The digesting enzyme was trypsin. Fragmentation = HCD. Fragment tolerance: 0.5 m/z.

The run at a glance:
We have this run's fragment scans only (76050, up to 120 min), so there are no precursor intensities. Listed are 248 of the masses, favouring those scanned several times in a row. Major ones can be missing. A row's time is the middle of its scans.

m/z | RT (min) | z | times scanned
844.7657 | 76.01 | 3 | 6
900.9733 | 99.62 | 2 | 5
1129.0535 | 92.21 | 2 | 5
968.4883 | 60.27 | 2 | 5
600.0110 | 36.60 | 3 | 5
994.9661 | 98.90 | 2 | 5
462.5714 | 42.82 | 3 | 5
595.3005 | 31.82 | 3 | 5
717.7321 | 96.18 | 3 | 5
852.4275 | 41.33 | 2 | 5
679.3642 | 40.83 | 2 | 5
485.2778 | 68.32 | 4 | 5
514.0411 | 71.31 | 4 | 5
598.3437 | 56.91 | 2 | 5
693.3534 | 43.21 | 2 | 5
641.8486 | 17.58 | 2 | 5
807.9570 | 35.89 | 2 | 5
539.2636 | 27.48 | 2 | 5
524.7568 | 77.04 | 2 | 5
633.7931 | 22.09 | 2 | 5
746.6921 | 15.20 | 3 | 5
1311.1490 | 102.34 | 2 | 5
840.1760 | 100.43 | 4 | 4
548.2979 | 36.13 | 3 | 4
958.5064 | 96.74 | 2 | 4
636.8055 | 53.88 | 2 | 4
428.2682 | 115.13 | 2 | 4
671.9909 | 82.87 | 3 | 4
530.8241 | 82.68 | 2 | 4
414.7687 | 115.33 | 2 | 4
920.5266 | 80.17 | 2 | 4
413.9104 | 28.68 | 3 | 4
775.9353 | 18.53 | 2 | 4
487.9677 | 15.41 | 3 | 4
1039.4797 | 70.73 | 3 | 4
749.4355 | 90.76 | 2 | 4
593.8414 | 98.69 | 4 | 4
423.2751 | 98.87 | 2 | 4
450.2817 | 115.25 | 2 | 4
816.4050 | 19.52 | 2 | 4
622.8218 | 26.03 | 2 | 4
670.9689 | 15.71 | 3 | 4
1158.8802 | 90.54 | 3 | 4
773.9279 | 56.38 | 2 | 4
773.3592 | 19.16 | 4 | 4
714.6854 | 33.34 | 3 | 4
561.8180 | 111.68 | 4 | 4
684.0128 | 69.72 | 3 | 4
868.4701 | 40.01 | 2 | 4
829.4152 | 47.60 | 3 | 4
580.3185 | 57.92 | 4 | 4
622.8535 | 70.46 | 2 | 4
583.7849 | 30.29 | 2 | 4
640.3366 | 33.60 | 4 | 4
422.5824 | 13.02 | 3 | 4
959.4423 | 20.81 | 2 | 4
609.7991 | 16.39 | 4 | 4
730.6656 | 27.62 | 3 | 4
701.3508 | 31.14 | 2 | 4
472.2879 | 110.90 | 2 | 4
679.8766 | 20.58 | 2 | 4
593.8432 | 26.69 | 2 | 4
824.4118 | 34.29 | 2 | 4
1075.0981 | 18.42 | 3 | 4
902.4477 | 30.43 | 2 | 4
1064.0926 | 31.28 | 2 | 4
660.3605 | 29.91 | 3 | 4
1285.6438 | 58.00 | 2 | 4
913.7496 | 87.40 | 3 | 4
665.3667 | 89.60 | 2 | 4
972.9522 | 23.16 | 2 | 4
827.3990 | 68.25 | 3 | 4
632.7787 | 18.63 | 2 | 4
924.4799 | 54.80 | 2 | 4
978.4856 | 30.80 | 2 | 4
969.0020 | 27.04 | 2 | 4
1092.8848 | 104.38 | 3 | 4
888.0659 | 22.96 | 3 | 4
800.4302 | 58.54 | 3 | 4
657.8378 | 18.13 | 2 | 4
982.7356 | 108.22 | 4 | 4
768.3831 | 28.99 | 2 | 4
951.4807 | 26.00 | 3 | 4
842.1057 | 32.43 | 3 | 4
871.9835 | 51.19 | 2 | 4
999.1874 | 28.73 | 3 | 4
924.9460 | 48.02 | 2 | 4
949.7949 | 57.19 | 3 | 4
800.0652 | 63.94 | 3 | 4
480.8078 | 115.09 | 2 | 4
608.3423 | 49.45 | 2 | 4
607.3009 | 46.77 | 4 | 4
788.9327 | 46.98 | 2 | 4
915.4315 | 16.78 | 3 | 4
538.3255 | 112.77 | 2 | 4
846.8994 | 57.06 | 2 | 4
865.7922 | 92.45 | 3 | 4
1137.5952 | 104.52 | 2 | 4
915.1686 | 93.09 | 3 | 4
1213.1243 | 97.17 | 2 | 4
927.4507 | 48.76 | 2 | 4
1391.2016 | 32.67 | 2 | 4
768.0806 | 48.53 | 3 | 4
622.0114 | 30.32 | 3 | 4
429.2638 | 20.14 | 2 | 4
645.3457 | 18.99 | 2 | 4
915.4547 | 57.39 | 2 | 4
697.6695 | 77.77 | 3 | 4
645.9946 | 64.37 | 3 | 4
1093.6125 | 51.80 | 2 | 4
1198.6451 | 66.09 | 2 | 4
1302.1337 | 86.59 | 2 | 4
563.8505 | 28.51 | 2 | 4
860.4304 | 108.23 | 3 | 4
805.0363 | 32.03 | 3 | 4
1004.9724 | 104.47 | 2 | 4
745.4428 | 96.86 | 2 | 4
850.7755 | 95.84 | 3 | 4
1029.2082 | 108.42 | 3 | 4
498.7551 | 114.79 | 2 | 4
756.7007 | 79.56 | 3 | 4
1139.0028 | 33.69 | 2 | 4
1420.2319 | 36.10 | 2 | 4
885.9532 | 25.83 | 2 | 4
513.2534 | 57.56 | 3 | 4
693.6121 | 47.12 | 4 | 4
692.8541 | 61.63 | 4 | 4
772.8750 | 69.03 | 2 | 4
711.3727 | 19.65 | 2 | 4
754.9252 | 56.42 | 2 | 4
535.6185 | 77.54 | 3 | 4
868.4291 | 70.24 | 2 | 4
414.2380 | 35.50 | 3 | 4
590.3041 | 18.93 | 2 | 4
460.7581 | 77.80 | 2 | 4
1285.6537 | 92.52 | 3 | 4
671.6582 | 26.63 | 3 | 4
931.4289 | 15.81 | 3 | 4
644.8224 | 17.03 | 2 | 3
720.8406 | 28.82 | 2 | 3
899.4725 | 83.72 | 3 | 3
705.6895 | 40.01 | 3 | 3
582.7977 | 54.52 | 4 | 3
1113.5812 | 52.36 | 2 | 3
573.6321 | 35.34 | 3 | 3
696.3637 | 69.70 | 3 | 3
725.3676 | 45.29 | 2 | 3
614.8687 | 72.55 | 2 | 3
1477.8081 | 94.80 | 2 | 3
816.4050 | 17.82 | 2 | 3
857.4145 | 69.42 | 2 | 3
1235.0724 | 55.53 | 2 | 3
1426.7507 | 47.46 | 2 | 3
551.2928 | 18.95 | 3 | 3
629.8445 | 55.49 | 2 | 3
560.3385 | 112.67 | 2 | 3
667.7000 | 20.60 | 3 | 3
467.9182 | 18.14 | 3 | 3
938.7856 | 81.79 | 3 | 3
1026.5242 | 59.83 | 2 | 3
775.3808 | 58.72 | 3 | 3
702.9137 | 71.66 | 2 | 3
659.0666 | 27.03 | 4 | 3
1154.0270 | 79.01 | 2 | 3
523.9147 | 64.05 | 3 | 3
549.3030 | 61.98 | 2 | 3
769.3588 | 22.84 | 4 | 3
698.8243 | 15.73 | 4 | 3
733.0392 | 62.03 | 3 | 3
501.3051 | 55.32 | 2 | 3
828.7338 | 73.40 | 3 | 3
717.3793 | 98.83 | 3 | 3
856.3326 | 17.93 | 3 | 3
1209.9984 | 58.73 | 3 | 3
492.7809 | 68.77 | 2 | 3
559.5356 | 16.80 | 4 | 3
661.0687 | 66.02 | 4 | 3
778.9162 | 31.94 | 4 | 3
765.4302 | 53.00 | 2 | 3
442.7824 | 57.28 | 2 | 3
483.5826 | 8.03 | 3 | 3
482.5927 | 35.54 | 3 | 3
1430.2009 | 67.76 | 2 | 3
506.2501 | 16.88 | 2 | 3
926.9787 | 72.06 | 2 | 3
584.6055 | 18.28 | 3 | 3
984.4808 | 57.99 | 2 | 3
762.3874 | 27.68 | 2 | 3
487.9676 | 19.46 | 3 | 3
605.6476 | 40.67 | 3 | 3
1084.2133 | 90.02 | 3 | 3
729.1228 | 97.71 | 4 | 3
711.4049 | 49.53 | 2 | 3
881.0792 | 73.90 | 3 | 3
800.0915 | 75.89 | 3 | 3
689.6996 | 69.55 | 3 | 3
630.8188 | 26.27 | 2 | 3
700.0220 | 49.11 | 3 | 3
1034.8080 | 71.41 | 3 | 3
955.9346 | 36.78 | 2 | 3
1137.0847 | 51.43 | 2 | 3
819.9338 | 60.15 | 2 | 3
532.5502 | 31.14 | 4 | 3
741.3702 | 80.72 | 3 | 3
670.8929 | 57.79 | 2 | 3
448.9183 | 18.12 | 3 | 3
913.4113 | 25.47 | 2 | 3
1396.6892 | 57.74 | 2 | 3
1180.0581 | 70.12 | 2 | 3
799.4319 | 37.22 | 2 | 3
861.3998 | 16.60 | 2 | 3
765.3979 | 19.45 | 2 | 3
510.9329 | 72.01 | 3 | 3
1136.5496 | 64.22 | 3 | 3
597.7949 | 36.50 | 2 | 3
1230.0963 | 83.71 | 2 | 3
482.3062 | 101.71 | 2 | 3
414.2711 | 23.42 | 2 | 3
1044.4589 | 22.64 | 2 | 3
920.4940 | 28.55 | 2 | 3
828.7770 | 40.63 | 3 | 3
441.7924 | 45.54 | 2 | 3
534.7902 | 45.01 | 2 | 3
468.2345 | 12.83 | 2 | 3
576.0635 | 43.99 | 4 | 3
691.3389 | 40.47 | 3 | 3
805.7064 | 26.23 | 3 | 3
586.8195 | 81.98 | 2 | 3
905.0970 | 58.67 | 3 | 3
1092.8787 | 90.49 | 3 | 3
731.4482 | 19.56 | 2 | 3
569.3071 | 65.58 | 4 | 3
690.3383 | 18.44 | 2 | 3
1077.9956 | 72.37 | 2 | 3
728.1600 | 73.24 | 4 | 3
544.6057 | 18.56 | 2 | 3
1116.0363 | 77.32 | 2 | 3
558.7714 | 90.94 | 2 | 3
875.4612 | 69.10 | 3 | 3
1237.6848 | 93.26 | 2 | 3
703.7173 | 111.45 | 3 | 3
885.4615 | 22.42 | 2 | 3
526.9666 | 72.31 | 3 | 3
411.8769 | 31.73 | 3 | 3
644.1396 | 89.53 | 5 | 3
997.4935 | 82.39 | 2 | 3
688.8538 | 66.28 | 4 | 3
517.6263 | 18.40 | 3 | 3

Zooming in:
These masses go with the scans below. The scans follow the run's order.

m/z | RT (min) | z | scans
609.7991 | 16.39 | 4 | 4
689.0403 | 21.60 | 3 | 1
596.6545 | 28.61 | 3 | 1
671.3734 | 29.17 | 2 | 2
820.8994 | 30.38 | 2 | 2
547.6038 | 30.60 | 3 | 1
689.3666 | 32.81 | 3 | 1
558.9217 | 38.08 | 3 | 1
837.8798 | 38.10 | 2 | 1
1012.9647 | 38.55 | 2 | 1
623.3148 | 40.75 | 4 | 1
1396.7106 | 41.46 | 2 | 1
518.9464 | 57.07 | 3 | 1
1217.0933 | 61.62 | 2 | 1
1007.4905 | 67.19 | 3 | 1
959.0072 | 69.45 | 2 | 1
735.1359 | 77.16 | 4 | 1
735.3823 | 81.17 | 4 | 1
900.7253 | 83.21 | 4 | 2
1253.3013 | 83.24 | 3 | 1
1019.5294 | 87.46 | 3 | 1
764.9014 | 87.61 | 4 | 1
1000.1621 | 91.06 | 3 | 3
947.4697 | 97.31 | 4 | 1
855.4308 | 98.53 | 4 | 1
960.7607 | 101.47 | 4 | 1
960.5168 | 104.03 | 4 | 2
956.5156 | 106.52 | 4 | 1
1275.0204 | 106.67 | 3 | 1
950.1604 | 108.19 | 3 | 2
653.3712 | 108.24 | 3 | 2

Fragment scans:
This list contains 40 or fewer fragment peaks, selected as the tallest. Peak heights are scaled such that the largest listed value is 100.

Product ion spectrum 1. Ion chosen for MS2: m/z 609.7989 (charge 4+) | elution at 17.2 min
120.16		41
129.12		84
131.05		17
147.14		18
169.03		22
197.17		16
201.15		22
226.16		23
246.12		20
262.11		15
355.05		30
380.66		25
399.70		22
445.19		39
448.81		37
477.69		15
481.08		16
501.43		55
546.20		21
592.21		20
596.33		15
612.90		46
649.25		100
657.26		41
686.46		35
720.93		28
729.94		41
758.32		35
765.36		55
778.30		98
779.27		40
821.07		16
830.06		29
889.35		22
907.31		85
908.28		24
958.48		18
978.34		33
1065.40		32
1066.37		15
Putative IDs: no peptide assigned

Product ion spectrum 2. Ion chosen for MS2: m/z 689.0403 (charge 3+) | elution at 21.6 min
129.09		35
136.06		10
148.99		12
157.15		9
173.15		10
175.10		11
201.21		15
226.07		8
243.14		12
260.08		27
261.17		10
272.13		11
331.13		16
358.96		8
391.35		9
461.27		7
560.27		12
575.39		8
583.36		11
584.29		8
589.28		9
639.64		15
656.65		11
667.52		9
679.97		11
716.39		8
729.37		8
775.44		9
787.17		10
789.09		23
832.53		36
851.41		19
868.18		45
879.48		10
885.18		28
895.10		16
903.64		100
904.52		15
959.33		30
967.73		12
Putative IDs: {"MQAASGQLQQSHLLK(+42.01)QVR": "less likely"}
Explained peaks: y16++ (903.64) | y15++ (868.18) | y14++ or b15++ (832.53) | b2 (260.08) | y13++ (789.09) | b3 (331.13) | y17++ (967.73) | b2-NH3 (243.14) | y1 (175.10) | b8 (787.17) | y1-H2O (157.15) | a5 (461.27)

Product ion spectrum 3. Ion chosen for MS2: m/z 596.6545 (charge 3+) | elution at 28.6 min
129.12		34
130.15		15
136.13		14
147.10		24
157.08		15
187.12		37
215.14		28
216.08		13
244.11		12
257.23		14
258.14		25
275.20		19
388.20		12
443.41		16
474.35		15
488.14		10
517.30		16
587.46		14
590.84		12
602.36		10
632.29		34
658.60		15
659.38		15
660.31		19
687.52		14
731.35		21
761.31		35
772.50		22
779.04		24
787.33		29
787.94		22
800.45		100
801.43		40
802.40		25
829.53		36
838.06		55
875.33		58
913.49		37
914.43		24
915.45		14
Putative IDs: unknown

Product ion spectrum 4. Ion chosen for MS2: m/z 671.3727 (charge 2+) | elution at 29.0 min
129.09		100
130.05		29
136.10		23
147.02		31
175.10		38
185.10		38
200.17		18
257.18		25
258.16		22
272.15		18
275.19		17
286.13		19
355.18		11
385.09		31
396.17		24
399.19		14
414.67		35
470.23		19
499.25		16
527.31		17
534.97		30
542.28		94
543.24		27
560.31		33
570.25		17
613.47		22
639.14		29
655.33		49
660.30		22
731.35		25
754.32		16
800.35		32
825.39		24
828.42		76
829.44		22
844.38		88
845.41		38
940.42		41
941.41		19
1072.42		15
Putative IDs: {"DSAKDAVIPGLQK": "about even", "DSAKDAVIPGIQK": "about even"}
Explained peaks, assuming the first: y1-H2O (129.09) | y5 (542.28) | y6 (655.33) | y9 (940.42) | a2 (175.10) | b8 (800.35) | y1 (147.02) | b4-NH3 (385.09) | y10++ (534.97) | y5 M+1 (543.24) | y2-H2O (257.18) | y8 (825.39) | y9 M+1 (941.41) | y11++ or b6-H2O (570.25) | y2 (275.19) | y7 (754.32) | b5-H2O (499.25)

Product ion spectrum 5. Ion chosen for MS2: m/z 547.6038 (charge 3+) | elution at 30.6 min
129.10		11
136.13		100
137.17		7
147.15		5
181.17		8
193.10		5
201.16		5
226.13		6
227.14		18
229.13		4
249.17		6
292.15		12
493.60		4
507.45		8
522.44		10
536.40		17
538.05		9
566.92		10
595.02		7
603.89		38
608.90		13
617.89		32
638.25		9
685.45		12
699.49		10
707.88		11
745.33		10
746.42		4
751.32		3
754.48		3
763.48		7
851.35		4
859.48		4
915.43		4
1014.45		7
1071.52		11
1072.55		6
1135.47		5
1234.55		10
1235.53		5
Putative IDs: {"TRKEN(+0.98)DLGVGYYQP": "highly likely"}
Explained peaks: Imm-Y (136.13) | b11++ (617.89) | y2-NH3 (227.14) | b10++ (536.40) | b11-H2O++ (608.90) | b10 (1071.52) | b6 (745.33) | b11 (1234.55) | b12++ (699.49) | b13++ (763.48) | b9 (1014.45) | y2-H2O (226.13) | b10 M+1 (1072.55) | b11 M+1 (1235.53) | b8 (915.43) | b6 M+1 (746.42) | b13-H2O++ (754.48)

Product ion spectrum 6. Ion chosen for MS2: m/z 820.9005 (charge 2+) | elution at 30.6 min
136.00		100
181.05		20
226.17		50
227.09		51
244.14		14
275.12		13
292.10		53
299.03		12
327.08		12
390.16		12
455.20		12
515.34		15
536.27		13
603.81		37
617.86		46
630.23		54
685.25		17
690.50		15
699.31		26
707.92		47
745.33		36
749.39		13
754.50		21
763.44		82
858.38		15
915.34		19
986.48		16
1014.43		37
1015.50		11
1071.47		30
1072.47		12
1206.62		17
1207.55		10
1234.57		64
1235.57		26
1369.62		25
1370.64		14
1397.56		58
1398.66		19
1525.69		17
Same neutral mass as scan 5, at another charge and at about the same time. Shared peaks include that scan's b8, b9, b10, b10++, b11, b11++, b12++ and b13++.
Putative IDs: {"TRKEN(+0.98)DLGVGYYQP": "almost certain"}
Explained peaks: Imm-Y (136.00) | b13++ (763.44) | b11 (1234.57) | b12 (1397.56) | b5 (630.23) | y2-H2O (226.17) | b11++ (617.86) | b9 (1014.43) | b6 (745.33) | b10 (1071.47) | b11 M+1 (1235.57) | b12++ (699.31) | a12 (1369.62) | b12 M+1 (1398.66) | b8 (915.34) | b13 (1525.69) | a9 (986.48) | b7 (858.38) | b4 (515.34) | y2 (244.14) | b10++ (536.27) | y3-NH3 (390.16) | b10 M+1 (1072.47) | b9 M+1 (1015.50)

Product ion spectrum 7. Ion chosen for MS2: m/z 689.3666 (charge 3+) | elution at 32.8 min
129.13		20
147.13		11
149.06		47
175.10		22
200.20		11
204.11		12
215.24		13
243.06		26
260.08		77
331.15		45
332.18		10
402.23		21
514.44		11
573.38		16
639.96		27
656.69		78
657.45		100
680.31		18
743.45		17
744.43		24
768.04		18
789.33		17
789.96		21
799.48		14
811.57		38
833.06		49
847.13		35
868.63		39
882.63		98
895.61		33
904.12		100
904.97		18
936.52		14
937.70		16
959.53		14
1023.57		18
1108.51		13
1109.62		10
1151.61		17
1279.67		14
Putative IDs: {"MQAASGQLQQSHLLK(+43.01)QVR": "highly likely"}
Explained peaks: y16++ (904.12) | b2 (260.08) | y14++ or b15++ (833.06) | b3 (331.15) | y15++ (868.63) | b2-NH3 (243.06) | y1 (175.10) | y3 (402.23) | y8 (1023.57) | y9 (1151.61) | y13++ (789.33) | b17-H2O++ (937.70) | y4 (573.38) | y10 (1279.67) | y6 (799.48) | y7 (936.52)

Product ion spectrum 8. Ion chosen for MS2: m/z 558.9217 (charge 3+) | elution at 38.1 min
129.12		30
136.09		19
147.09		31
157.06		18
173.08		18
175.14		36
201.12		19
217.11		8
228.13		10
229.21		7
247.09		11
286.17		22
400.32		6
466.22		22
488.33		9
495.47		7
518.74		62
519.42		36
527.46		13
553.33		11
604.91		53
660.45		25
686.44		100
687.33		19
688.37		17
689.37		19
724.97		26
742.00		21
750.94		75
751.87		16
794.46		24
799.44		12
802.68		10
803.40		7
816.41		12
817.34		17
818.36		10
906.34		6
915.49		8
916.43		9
Putative IDs: {"SSEYGDLRWDYQR": "almost certain"}
Explained peaks: y10++ (686.44) | y11++ or b12++ (750.94) | y7++ (518.74) | y9++ (604.91) | y1 (175.14) | a2 (147.09) | y12++ (794.46) | y3 (466.22) | y2-NH3 or b3-H2O (286.17) | b12-H2O++ or y11-H2O++ (742.00) | Imm-Y (136.09) | b2-H2O or y1-H2O (157.06) | y6-NH3 (906.34)

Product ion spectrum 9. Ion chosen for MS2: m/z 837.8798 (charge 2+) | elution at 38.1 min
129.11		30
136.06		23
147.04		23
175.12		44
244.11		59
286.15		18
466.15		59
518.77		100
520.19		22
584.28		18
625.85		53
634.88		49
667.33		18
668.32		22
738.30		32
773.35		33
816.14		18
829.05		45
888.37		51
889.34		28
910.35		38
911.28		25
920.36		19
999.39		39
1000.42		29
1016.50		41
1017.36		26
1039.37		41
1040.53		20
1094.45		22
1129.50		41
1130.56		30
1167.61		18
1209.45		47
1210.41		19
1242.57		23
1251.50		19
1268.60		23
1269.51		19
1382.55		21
Putative IDs: {"SSEYGDLRWDYQR": "highly likely"}
Explained peaks: y7++ (518.77) | y3 (466.15) | b10 (1209.45) | precursor-H2O++ (829.05) | y1 or b2 (175.12) | Imm-Y (136.06) | a2 (147.04) | b9 (1094.45) | b10 M+1 (1210.41) | b3-H2O or y2-NH3 (286.15)

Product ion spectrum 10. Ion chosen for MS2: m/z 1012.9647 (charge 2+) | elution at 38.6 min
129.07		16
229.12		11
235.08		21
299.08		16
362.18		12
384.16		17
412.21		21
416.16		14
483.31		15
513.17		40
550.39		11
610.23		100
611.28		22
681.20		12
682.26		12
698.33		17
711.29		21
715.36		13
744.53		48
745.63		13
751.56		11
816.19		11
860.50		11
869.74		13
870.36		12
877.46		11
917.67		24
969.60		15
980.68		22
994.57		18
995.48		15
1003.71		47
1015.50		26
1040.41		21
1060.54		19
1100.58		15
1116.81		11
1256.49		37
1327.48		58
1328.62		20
Putative IDs: {"ASQPSNIASQ(+0.98)AEETPPPHY": "highly likely"}
Explained peaks: y5 (610.23) | y12 (1327.48) | precursor-H2O++ (1003.71) | y4 (513.17) | y11 (1256.49) | y5 M+1 (611.28) | y6 (711.29) | y9 (1040.41) | y12 M+1 (1328.62) | b7 (698.33) | b4 (384.16) | y3 (416.16) | y16++ (870.36) | b7-NH3 (681.20)

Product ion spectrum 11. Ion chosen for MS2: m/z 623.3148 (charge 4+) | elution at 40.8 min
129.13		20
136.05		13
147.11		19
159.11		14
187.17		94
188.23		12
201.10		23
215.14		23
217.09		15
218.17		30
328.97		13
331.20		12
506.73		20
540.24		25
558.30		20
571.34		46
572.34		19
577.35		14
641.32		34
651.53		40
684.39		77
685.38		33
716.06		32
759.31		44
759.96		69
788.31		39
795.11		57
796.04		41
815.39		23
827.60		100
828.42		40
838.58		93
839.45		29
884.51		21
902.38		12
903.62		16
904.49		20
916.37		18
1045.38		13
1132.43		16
Putative IDs: {"WRVEIMSASEGEHGGYKEIIAK": "almost certain"}
Explained peaks: y16++ (838.58) | b5 (684.39) | y15++ (795.11) | b4 (571.34) | y14++ (759.31) | y12++ (651.53) | b5 M+1 (685.38) | y13++ (716.06) | y2 (218.17) | y2-NH3 (201.10) | b6 (815.39) | b7-H2O (884.51) | y10++ (558.30) | y1-H2O (129.13) | y14+++ (506.73) | b4 M+1 (572.34) | y1 (147.11) | Imm-W (159.11) | Imm-Y (136.05) | y3 (331.20) | b7 (902.38)

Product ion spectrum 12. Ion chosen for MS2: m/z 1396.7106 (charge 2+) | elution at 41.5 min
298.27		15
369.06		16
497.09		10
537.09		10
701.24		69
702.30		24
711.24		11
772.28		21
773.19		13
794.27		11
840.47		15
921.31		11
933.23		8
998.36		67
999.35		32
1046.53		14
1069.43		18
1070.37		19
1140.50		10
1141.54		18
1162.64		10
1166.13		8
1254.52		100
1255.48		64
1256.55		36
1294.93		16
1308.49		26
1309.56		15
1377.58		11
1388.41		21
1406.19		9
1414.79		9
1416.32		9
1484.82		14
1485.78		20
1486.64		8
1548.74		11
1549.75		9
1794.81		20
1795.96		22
Putative IDs: {"IRLSIKEATEQSQPAAAPEAPAAEQGE": "highly likely"}
Explained peaks: y7 (701.24) | y10 (998.36) | y10 M+1 (999.35) | y14 (1308.49) | y7 M+1 (702.30) | b17 M+1 (1795.96) | y8 (772.28) | precursor-NH3++ (1388.41) | b17 (1794.81) | b10 (1141.54) | y11 (1069.43) | b7 (840.47) | y14 M+1 (1309.56) | b13 (1484.82) | b20++ (1046.53) | y8 M+1 (773.19) | y12 (1140.50) | b23++ (1166.13)

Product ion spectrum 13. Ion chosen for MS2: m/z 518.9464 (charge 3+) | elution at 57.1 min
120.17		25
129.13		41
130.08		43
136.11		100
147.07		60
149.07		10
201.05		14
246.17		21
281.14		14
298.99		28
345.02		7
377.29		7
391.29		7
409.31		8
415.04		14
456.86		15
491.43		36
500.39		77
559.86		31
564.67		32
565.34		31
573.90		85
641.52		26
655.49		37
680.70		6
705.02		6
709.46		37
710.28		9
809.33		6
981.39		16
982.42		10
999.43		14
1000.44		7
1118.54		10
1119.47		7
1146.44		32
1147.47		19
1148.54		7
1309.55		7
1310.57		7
Putative IDs: {"HGIRLGFMSFYVK": "almost certain"}
Explained peaks: Imm-Y (136.11) | b10++ (573.90) | b9++ (500.39) | y1 (147.07) | y1-NH3 (130.08) | y1-H2O (129.13) | y12++ (709.46) | b11++ (655.49) | b9-H2O++ (491.43) | b10 (1146.44) | b10-H2O++ (564.67) | b8-H2O+++ (298.99) | Imm-F (120.17) | y2 (246.17) | b10 M+1 (1147.47) | b9-H2O (981.39) | b8++ (456.86) | b9 (999.43) | b9-H2O M+1 (982.42) | y3 (409.31) | b11 (1309.55) | b11 M+1 (1310.57) | b9 M+1 (1000.44) | y11++ (680.70) | b12++ (705.02)

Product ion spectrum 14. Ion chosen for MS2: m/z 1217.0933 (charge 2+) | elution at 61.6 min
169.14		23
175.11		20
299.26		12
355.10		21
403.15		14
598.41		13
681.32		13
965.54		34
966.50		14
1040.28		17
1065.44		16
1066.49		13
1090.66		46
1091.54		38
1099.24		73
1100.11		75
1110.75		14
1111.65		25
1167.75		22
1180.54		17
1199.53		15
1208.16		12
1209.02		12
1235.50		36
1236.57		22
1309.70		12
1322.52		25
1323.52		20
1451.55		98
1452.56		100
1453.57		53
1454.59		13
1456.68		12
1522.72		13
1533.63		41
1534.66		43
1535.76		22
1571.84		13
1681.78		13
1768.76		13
Putative IDs: {"VPASPTLSSAAESPEGASLYDEVR": "highly likely"}
Explained peaks: y13 M+1 (1452.56) | y13 (1451.55) | b17-H2O (1534.66) | y11 (1235.50) | b12 (1111.65) | y12 (1322.52) | a2 (169.14) | y11 M+1 (1236.57) | y23++ (1167.75) | b17-H2O M+1 (1535.76) | b4 (355.10) | y12 M+1 (1323.52) | y1 (175.11) | b13-H2O (1180.54) | y20++ (1040.28) | y3 (403.15) | y5 (681.32) | y14 (1522.72) | precursor-NH3++ (1209.02) | precursor-H2O++ (1208.16)

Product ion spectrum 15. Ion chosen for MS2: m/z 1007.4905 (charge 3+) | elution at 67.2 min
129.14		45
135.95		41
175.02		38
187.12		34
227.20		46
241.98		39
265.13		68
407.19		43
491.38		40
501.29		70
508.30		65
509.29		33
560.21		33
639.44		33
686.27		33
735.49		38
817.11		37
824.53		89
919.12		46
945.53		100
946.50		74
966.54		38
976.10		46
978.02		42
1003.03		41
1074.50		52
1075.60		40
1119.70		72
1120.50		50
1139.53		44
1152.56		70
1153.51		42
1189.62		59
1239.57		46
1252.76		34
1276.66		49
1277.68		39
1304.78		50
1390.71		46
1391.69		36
Putative IDs: {"ATSINLDHNSVSSSSENSDEPLNLTFIK via the M+1 peak": "highly likely"}
Explained peaks: y8 (945.53) | y8 M+1 (946.50) | b11 (1152.56) | y4 (508.30) | y10 (1189.62) | y9 (1074.50) | y11 (1276.66) | y12 (1390.71) | b12 (1239.57) | y1-H2O (129.14) | y3 (407.19) | b11 M+1 (1153.51) | y9 M+1 (1075.60) | y11 M+1 (1277.68) | y6 (735.49) | b9 (966.54) | y12 M+1 (1391.69)

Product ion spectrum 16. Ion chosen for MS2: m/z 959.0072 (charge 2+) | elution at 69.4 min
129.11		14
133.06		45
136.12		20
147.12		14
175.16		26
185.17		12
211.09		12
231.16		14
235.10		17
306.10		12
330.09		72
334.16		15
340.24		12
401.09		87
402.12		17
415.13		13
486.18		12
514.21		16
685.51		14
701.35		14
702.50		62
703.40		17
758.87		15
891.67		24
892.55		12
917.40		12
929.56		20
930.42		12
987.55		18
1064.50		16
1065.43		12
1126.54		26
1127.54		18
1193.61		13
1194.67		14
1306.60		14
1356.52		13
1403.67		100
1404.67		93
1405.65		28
Putative IDs: {"DDVALPLEFTDAAANKVK": "highly likely"}
Explained peaks: y13 (1403.67) | y13 M+1 (1404.67) | b4 (401.09) | b3 (330.09) | y13++ (702.50) | b4 M+1 (402.12) | b5 (514.21) | y10 (1064.50) | y14++ (758.87) | y12 (1306.60) | y1-H2O (129.11) | y7 (701.35) | y1 (147.12) | b2 (231.16) | y11 (1193.61) | y10 M+1 (1065.43) | y9 (917.40) | a5 (486.18)

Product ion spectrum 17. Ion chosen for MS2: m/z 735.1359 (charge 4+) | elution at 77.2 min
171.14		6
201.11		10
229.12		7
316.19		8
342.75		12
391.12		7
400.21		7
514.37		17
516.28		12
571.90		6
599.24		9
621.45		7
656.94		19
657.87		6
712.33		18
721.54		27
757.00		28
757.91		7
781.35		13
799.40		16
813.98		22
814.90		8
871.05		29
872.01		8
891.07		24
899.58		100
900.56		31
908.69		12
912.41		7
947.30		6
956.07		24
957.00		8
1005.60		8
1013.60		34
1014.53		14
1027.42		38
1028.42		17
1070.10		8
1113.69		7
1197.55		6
Putative IDs: {"VNRDNISLDLGNNAEAVILREDMLPR": "almost certain"}
Explained peaks: y16++ (899.58) | b9 (1027.42) | y18++ (1013.60) | y15++ (871.05) | y13++ (757.00) | y12++ (721.54) | y17++ (956.07) | y14++ (813.98) | b6 (712.33) | b9 M+1 (1028.42) | b9++ (514.37) | b7 (799.40) | b7-H2O (781.35) | y4 (516.28) | b5 (599.24) | y19++ (1070.10) | y5++ (316.19) | y20++ (1113.69) | b8 (912.41) | y10++ (621.45) | b7++ (400.21) | y9++ (571.90) | b11 (1197.55)

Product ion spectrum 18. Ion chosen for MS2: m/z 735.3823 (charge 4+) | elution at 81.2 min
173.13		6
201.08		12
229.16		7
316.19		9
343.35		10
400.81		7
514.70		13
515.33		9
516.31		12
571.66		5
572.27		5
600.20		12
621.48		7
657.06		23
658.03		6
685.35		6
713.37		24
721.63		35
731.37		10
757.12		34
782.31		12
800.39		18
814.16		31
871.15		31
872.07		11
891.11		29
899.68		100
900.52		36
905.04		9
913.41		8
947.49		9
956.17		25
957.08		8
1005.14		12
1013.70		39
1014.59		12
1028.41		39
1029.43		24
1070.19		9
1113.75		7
Compared with scan 17, the neutral mass is about 0.99 Da heavier. The peaks in common include scan 17's y12++, y13++, y15++, y16++, y17++, y18++, y19++ and y20++.
Putative IDs: {"VNRDN(+0.98)ISLDLGNNAEAVILREDMLPR": "about even", "VN(+0.98)RDNISLDLGNNAEAVILREDMLPR": "about even"}
Explained peaks, assuming the first: y16++ (899.68) | y18++ (1013.70) | b9 (1028.41) | y12++ (721.63) | y13++ (757.12) | y14++ or b15++ (814.16) | y15++ (871.15) | y17++ (956.17) | b6 (713.37) | y11++ or b12++ (657.06) | b7 (800.39) | b9++ (514.70) | y4 (516.31) | b5 (600.20) | b7-H2O (782.31) | y19++ (1070.19) | y5++ (316.19) | b8 (913.41) | b7++ (400.81) | y20++ (1113.75) | y10++ (621.48) | a6 (685.35)

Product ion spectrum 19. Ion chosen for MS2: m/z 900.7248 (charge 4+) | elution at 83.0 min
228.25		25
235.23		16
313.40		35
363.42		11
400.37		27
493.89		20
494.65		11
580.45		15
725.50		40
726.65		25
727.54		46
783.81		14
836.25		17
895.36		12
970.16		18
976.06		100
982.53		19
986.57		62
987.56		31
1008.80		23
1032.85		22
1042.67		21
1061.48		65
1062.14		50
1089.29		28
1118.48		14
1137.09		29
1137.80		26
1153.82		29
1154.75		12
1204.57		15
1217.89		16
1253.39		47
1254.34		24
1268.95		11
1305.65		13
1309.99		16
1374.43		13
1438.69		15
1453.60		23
Putative IDs: {"AAIDQQLREAGVEEQGRVLIEQAIEQPLDPQR": "highly likely"}
Explained peaks: b18++ (976.06) | y6 (725.50) | b21++ or b11 (1153.82) | b20++ (1089.29) | y3 (400.37) | a3 (228.25) | b19++ (1032.85) | y8 (982.53) | b22++ (1217.89) | b24++ (1309.99) | b26++ (1438.69) | y20+++ (783.81) | b25++ (1374.43) | y6++ (363.42)

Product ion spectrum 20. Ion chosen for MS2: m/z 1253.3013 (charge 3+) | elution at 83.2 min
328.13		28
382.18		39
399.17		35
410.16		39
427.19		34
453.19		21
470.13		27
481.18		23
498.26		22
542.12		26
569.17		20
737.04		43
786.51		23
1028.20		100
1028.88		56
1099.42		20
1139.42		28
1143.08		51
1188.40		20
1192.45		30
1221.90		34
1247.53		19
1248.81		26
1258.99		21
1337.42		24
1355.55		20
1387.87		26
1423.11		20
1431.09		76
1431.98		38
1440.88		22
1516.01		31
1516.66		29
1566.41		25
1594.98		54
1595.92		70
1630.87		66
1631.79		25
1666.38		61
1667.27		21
Putative IDs: {"GGVNVAAGTGISN(+0.98)YINTIPVEEQPEYPGNLELERR": "about even", "GGVNVAAGTGISNYIN(+0.98)TIPVEEQPEYPGNLELERR": "less likely", "GGVNVAAGTGISNYINTIPVEEQ(+0.98)PEYPGNLELERR": "less likely"}
Explained peaks, assuming the first: y17++ (1028.20) | y24++ (1431.09) | y29++ (1630.87) | y30++ (1666.38) | y28++ (1594.98) | y12++ (737.04) | b5-NH3 (410.16) | b5 (427.19) | y26++ (1516.01) | y20++ or b24++ (1192.45) | b4 (328.13) | y21++ (1248.81) | y23++ (1387.87) | b6-NH3 (481.18) | b6 (498.26) | b13 (1099.42) | b7 (569.17)

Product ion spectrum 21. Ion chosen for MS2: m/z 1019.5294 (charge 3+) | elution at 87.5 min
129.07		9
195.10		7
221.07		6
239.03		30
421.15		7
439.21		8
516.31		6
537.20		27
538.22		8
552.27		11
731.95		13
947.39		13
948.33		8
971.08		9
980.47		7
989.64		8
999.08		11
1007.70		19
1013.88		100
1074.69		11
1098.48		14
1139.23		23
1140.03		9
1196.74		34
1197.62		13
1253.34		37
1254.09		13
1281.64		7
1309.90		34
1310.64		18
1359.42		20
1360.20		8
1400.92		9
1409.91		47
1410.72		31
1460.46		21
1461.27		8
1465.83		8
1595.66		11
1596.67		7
Putative IDs: {"HTTVLLDEAVNGLNIRPDGIYIDGTFGR": "highly likely"}
Explained peaks: precursor-H2O+++ (1013.88) | y26++ (1409.91) | y23++ (1253.34) | y22++ (1196.74) | y24++ (1309.90) | b2 (239.03) | y5 (537.20) | y21++ (1139.23) | y27++ (1460.46) | y25++ (1359.42) | y12 (1310.64) | y10 (1098.48) | y20++ (1074.69) | b5 (552.27) | y26-H2O++ (1400.92) | b18-H2O++ (971.08) | b4 (439.21) | y5 M+1 (538.22) | y18++ (989.64) | b4-H2O (421.15) | b9 (980.47) | b2-H2O (221.07)

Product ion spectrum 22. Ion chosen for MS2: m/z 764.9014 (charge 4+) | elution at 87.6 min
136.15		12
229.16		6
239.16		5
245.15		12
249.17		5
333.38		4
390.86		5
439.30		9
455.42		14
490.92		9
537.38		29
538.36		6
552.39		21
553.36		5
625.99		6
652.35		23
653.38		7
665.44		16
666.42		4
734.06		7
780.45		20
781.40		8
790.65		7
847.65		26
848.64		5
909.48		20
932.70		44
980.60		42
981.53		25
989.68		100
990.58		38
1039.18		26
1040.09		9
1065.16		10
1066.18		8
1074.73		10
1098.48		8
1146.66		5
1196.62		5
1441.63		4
The same neutral mass as scan 21, in a different charge state and at about the same time. Recurring here: scan 21's b2, b4, b5, y5, y10, y18++ and y20++.
Putative IDs: {"HTTVLLDEAVNGLNIRPDGIYIDGTFGR": "almost certain"}
Explained peaks: y18++ (989.68) | y17++ (932.70) | y5 (537.38) | y19++ (1039.18) | y15++ (847.65) | y6 (652.35) | b5 (552.39) | b7 (780.45) | b8 (909.48) | b6 (665.44) | b8++ (455.42) | Imm-Y (136.15) | y20++ (1074.73) | b20++ (1065.16) | b9++ (490.92) | b4 (439.30) | y10 (1098.48) | y14++ (790.65) | y6 M+1 (653.38) | y13++ (734.06) | y5 M+1 (538.36) | b12++ (625.99) | b5 M+1 (553.36) | b2 (239.16) | b7++ (390.86) | b21++ (1146.66) | b6++ (333.38) | b6 M+1 (666.42) | b27++ (1441.63)

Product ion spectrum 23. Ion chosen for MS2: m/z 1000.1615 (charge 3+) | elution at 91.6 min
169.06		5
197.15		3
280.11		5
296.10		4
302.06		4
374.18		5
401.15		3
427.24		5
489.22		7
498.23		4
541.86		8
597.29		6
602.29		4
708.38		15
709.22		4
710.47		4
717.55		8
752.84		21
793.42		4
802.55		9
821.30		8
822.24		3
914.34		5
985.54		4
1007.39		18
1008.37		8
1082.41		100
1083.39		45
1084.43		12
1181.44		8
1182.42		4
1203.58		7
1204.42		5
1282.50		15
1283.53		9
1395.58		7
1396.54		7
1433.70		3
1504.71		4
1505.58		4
Putative IDs: {"KTAEDYLGEPVTEAVITVPAYFN(+0.98)DAQR": "highly likely"}
Explained peaks: y9 (1082.41) | y9 M+1 (1083.39) | b14++ (752.84) | b9 (1007.39) | y11 (1282.50) | b13-H2O++ or b6 (708.38) | y11 M+1 (1283.53) | b15++ (802.55) | y10 (1181.44) | b13++ (717.55) | y9++ (541.86) | b9 M+1 (1008.37) | b7 (821.30) | y12 M+1 (1396.54) | b11 (1203.58) | y12 (1395.58) | y4 (489.22) | b11 M+1 (1204.42) | y7 (914.34) | y3 (374.18) | y10 M+1 (1182.42) | b11++ (602.29) | b14 M+1 (1505.58) | b14 (1504.71) | b7 M+1 (822.24) | b13 (1433.70)

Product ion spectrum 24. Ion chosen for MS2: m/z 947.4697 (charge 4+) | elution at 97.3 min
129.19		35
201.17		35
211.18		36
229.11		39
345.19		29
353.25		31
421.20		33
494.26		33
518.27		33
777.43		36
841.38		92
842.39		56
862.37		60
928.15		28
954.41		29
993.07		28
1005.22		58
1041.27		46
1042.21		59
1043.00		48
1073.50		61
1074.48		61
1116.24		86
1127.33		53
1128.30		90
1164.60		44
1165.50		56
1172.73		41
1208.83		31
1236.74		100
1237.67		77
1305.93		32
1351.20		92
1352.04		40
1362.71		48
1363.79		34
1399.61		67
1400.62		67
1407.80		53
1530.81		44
Putative IDs: {"AAIDSGLVDMIDLELFTGDDQVKETVAYAHAHDVK": "highly likely"}
Explained peaks: y24++ (1351.20) | y20++ (1116.24) | y25++ (1407.80) | y27++ (1530.81) | y21++ (1172.73) | y7 (777.43) | y1-H2O (129.19) | y17-H2O++ (954.41)

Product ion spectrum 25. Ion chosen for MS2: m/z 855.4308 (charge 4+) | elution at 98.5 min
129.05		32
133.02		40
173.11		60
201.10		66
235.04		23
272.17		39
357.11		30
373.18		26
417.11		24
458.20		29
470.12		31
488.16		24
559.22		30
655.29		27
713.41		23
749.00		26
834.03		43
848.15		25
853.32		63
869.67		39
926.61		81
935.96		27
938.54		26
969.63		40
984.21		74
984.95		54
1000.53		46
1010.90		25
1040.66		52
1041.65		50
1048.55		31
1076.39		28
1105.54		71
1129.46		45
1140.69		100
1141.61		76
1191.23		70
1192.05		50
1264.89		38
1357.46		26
Putative IDs: {"SLAESFAANFTAELDNAGLAHGTVQWFAAPRR": "highly likely"}
Explained peaks: y21++ (1140.69) | y17++ (926.61) | y18++ (984.21) | y20++ (1105.54) | y22++ (1191.23) | b2 (201.10) | a2 (173.11) | y19++ (1040.66) | y15++ (834.03) | y16++ (869.67) | b3 (272.17) | y23++ (1264.89) | b5-H2O (470.12) | b31-H2O+++ (1076.39) | y13++ (749.00) | a4 (373.18) | y25++ (1357.46) | b5 (488.16) | y12++ (713.41)

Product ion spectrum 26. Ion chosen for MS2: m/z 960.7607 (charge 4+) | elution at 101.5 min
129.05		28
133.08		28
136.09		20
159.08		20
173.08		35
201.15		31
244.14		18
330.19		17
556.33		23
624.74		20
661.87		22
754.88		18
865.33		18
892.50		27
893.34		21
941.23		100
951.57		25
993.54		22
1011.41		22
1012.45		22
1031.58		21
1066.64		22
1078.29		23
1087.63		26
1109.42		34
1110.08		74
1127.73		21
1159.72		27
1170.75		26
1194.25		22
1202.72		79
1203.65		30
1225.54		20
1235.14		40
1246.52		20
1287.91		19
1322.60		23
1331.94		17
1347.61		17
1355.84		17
Putative IDs: {"SIEPLKVALQDAGLSVSDIDDVILVGGQTRMPM(+15.99)VQK via the M+1 peak": "about even"}
Explained peaks: y22++ (1202.72) | a2 (173.08) | y20++ (1109.42) | b2 (201.15) | y1-H2O (129.05) | y33+++ (1170.75) | b9 (951.57) | b13 (1322.60) | b13++ (661.87) | b24++ (1246.52) | y24++ or b25-NH3++ (1287.91) | b3 (330.19) | y12 (1347.61)

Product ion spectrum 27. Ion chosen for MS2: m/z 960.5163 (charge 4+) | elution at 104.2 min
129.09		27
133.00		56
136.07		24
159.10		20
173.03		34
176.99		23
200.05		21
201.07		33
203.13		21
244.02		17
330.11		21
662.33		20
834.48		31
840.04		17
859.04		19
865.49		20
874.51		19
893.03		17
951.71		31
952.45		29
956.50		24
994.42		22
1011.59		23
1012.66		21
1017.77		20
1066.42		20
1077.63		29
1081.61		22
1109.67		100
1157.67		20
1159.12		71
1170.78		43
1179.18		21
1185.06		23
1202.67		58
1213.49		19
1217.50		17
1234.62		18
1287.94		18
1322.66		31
Putative IDs: {"SIEPLKVALQDAGLSVSDIDDVILVGGQTRMPM(+15.99)VQK": "about even", "SIEPLKVALQDAGLSVSDIDDVILVGGQTRM(+15.99)PMVQK": "less likely"}
Explained peaks, assuming the first: y20++ (1109.67) | y21++ (1159.12) | y22++ (1202.67) | y33+++ (1170.78) | a2 (173.03) | b2 (201.07) | b9 (951.71) | b13 (1322.66) | y1-H2O (129.09) | b3 (330.11) | b20-H2O++ (1017.77) | y19++ (1066.42) | b13++ (662.33) | y24+++ (859.04) | y24++ or b25-NH3++ (1287.94) | y23+++ (840.04)

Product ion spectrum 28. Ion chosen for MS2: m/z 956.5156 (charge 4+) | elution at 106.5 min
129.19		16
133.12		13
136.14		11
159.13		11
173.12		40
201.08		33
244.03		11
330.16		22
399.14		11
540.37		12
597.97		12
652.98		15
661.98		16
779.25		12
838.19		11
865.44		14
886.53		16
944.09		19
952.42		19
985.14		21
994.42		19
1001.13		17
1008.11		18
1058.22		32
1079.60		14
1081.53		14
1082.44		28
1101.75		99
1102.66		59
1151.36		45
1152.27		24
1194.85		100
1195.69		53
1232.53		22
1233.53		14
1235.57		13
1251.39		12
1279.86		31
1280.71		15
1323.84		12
Putative IDs: {"SIEPLKVALQDAGLSVSDIDDVILVGGQTRMPMVQK": "highly likely"}
Explained peaks: y22++ (1194.85) | y20++ (1101.75) | y21++ (1151.36) | a2 (173.12) | b2 (201.08) | y19++ (1058.22) | y24++ (1279.86) | b3 (330.16) | y11 (1232.53) | y17++ (944.09) | y16++ (886.53) | b13++ (661.98) | b10 (1079.60) | y11 M+1 (1233.53) | b11++ (597.97) | y23++ (1251.39) | b10++ or b5 (540.37) | a4 (399.14)

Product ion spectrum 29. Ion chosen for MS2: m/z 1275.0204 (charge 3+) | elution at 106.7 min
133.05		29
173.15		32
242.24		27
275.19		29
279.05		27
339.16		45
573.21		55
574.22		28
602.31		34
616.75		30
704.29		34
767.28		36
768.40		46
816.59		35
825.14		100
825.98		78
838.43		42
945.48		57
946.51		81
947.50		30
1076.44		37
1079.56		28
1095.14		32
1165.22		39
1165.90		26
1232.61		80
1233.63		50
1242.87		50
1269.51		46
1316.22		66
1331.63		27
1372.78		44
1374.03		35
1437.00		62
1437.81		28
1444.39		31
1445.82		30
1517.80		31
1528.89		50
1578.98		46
Putative IDs: {"SIEPLKVALQDAGLSVSDIDDVILVGGQTRMPMVQK": "highly likely"}
Explained peaks: y11 (1232.61) | y27++ (1437.00) | y29++ (1528.89) | y11 M+1 (1233.63) | y26++ (1372.78) | b8 (838.43) | y33+++ (1165.22) | b7 (767.28) | y5 (602.31) | a2 (173.15) | y11++ (616.75) | y2 (275.19) | b10 (1079.56) | y12 (1331.63)

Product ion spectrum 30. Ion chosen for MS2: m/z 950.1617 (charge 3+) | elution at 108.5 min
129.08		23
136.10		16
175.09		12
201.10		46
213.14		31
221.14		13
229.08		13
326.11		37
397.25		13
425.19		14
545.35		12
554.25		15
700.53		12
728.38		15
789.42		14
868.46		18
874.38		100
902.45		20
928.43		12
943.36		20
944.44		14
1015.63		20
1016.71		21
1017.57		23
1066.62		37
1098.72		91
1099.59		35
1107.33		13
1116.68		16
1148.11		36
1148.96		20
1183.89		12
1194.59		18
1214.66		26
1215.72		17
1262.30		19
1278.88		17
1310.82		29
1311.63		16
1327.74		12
Putative IDs: {"DLPDLVYM(+15.99)TEAEKIQAIIEDIKER": "almost certain"}
Explained peaks: y22+++ (874.38) | y18++ (1098.72) | a2 (201.10) | b3 (326.11) | y19++ (1148.11) | y22++ (1310.82) | y10 (1214.66) | y7 (902.45) | y8 (1015.63) | y16++ (943.36) | y21++ (1262.30) | y10 M+1 (1215.72) | Imm-Y (136.10) | y12++ (728.38) | b5 (554.25) | y6 (789.42) | b2 (229.08) | y4 (545.35) | y11 (1327.74) | y1 (175.09)

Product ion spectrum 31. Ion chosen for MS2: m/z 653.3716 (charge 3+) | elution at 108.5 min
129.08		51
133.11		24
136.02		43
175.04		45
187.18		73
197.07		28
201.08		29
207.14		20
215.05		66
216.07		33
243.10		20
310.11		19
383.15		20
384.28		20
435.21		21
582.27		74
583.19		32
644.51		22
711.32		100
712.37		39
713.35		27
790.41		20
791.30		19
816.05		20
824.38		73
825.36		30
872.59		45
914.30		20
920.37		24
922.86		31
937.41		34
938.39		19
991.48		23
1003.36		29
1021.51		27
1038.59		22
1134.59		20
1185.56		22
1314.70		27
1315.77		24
Putative IDs: {"ITLTSKEFTLLEFFLR": "almost certain"}
Explained peaks: y5 (711.32) | y4 (582.27) | y6 (824.38) | a2 (187.18) | b2 (215.05) | y14++ (872.59) | y1 (175.04) | y5 M+1 (712.37) | y7 (937.41) | y4 M+1 (583.19) | y15++ (922.86) | y6 M+1 (825.36) | b2-H2O (197.07) | b9 (1021.51) | y10 (1314.70) | b8 (920.37) | y10 M+1 (1315.77) | y8 (1038.59) | y9 (1185.56) | y3 (435.21) | b10 (1134.59) | y13++ (816.05) | y7 M+1 (938.39) | b3-H2O (310.11)

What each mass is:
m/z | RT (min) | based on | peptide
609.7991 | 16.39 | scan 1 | no label
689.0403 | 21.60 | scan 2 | MQAASGQLQQSHLLK(+42.01)QVR (only a guess)
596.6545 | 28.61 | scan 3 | no label
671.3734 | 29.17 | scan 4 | DSAKDAVIPGLQK (I or L uncertain)
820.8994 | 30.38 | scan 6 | TRKEN(+0.98)DLGVGYYQP
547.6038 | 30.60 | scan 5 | TRKEN(+0.98)DLGVGYYQP
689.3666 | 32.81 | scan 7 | MQAASGQLQQSHLLK(+43.01)QVR
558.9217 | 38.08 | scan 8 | SSEYGDLRWDYQR
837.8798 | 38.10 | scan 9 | SSEYGDLRWDYQR
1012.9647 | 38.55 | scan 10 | ASQPSNIASQ(+0.98)AEETPPPHY
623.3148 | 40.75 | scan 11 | WRVEIMSASEGEHGGYKEIIAK
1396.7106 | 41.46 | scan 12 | IRLSIKEATEQSQPAAAPEAPAAEQGE
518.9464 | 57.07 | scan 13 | HGIRLGFMSFYVK
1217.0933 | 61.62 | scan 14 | VPASPTLSSAAESPEGASLYDEVR
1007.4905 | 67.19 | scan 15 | ATSINLDHNSVSSSSENSDEPLNLTFIK via the M+1 peak
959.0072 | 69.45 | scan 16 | DDVALPLEFTDAAANKVK
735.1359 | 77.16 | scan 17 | VNRDNISLDLGNNAEAVILREDMLPR
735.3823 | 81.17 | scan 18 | VNRDN(+0.98)ISLDLGNNAEAVILREDMLPR (site uncertain)
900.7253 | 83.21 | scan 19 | AAIDQQLREAGVEEQGRVLIEQAIEQPLDPQR
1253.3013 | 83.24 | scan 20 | GGVNVAAGTGISN(+0.98)YINTIPVEEQPEYPGNLELERR (only a guess)
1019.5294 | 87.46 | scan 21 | HTTVLLDEAVNGLNIRPDGIYIDGTFGR
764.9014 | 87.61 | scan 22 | HTTVLLDEAVNGLNIRPDGIYIDGTFGR
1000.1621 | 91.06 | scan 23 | KTAEDYLGEPVTEAVITVPAYFN(+0.98)DAQR
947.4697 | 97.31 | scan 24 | AAIDSGLVDMIDLELFTGDDQVKETVAYAHAHDVK
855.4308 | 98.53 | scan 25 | SLAESFAANFTAELDNAGLAHGTVQWFAAPRR
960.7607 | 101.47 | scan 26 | SIEPLKVALQDAGLSVSDIDDVILVGGQTRMPM(+15.99)VQK via the M+1 peak (uncertain)
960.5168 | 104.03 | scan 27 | SIEPLKVALQDAGLSVSDIDDVILVGGQTRMPM(+15.99)VQK (site uncertain)
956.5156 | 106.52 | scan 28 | SIEPLKVALQDAGLSVSDIDDVILVGGQTRMPMVQK
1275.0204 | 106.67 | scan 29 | SIEPLKVALQDAGLSVSDIDDVILVGGQTRMPMVQK
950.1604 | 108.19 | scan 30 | DLPDLVYM(+15.99)TEAEKIQAIIEDIKER
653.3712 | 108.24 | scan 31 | ITLTSKEFTLLEFFLR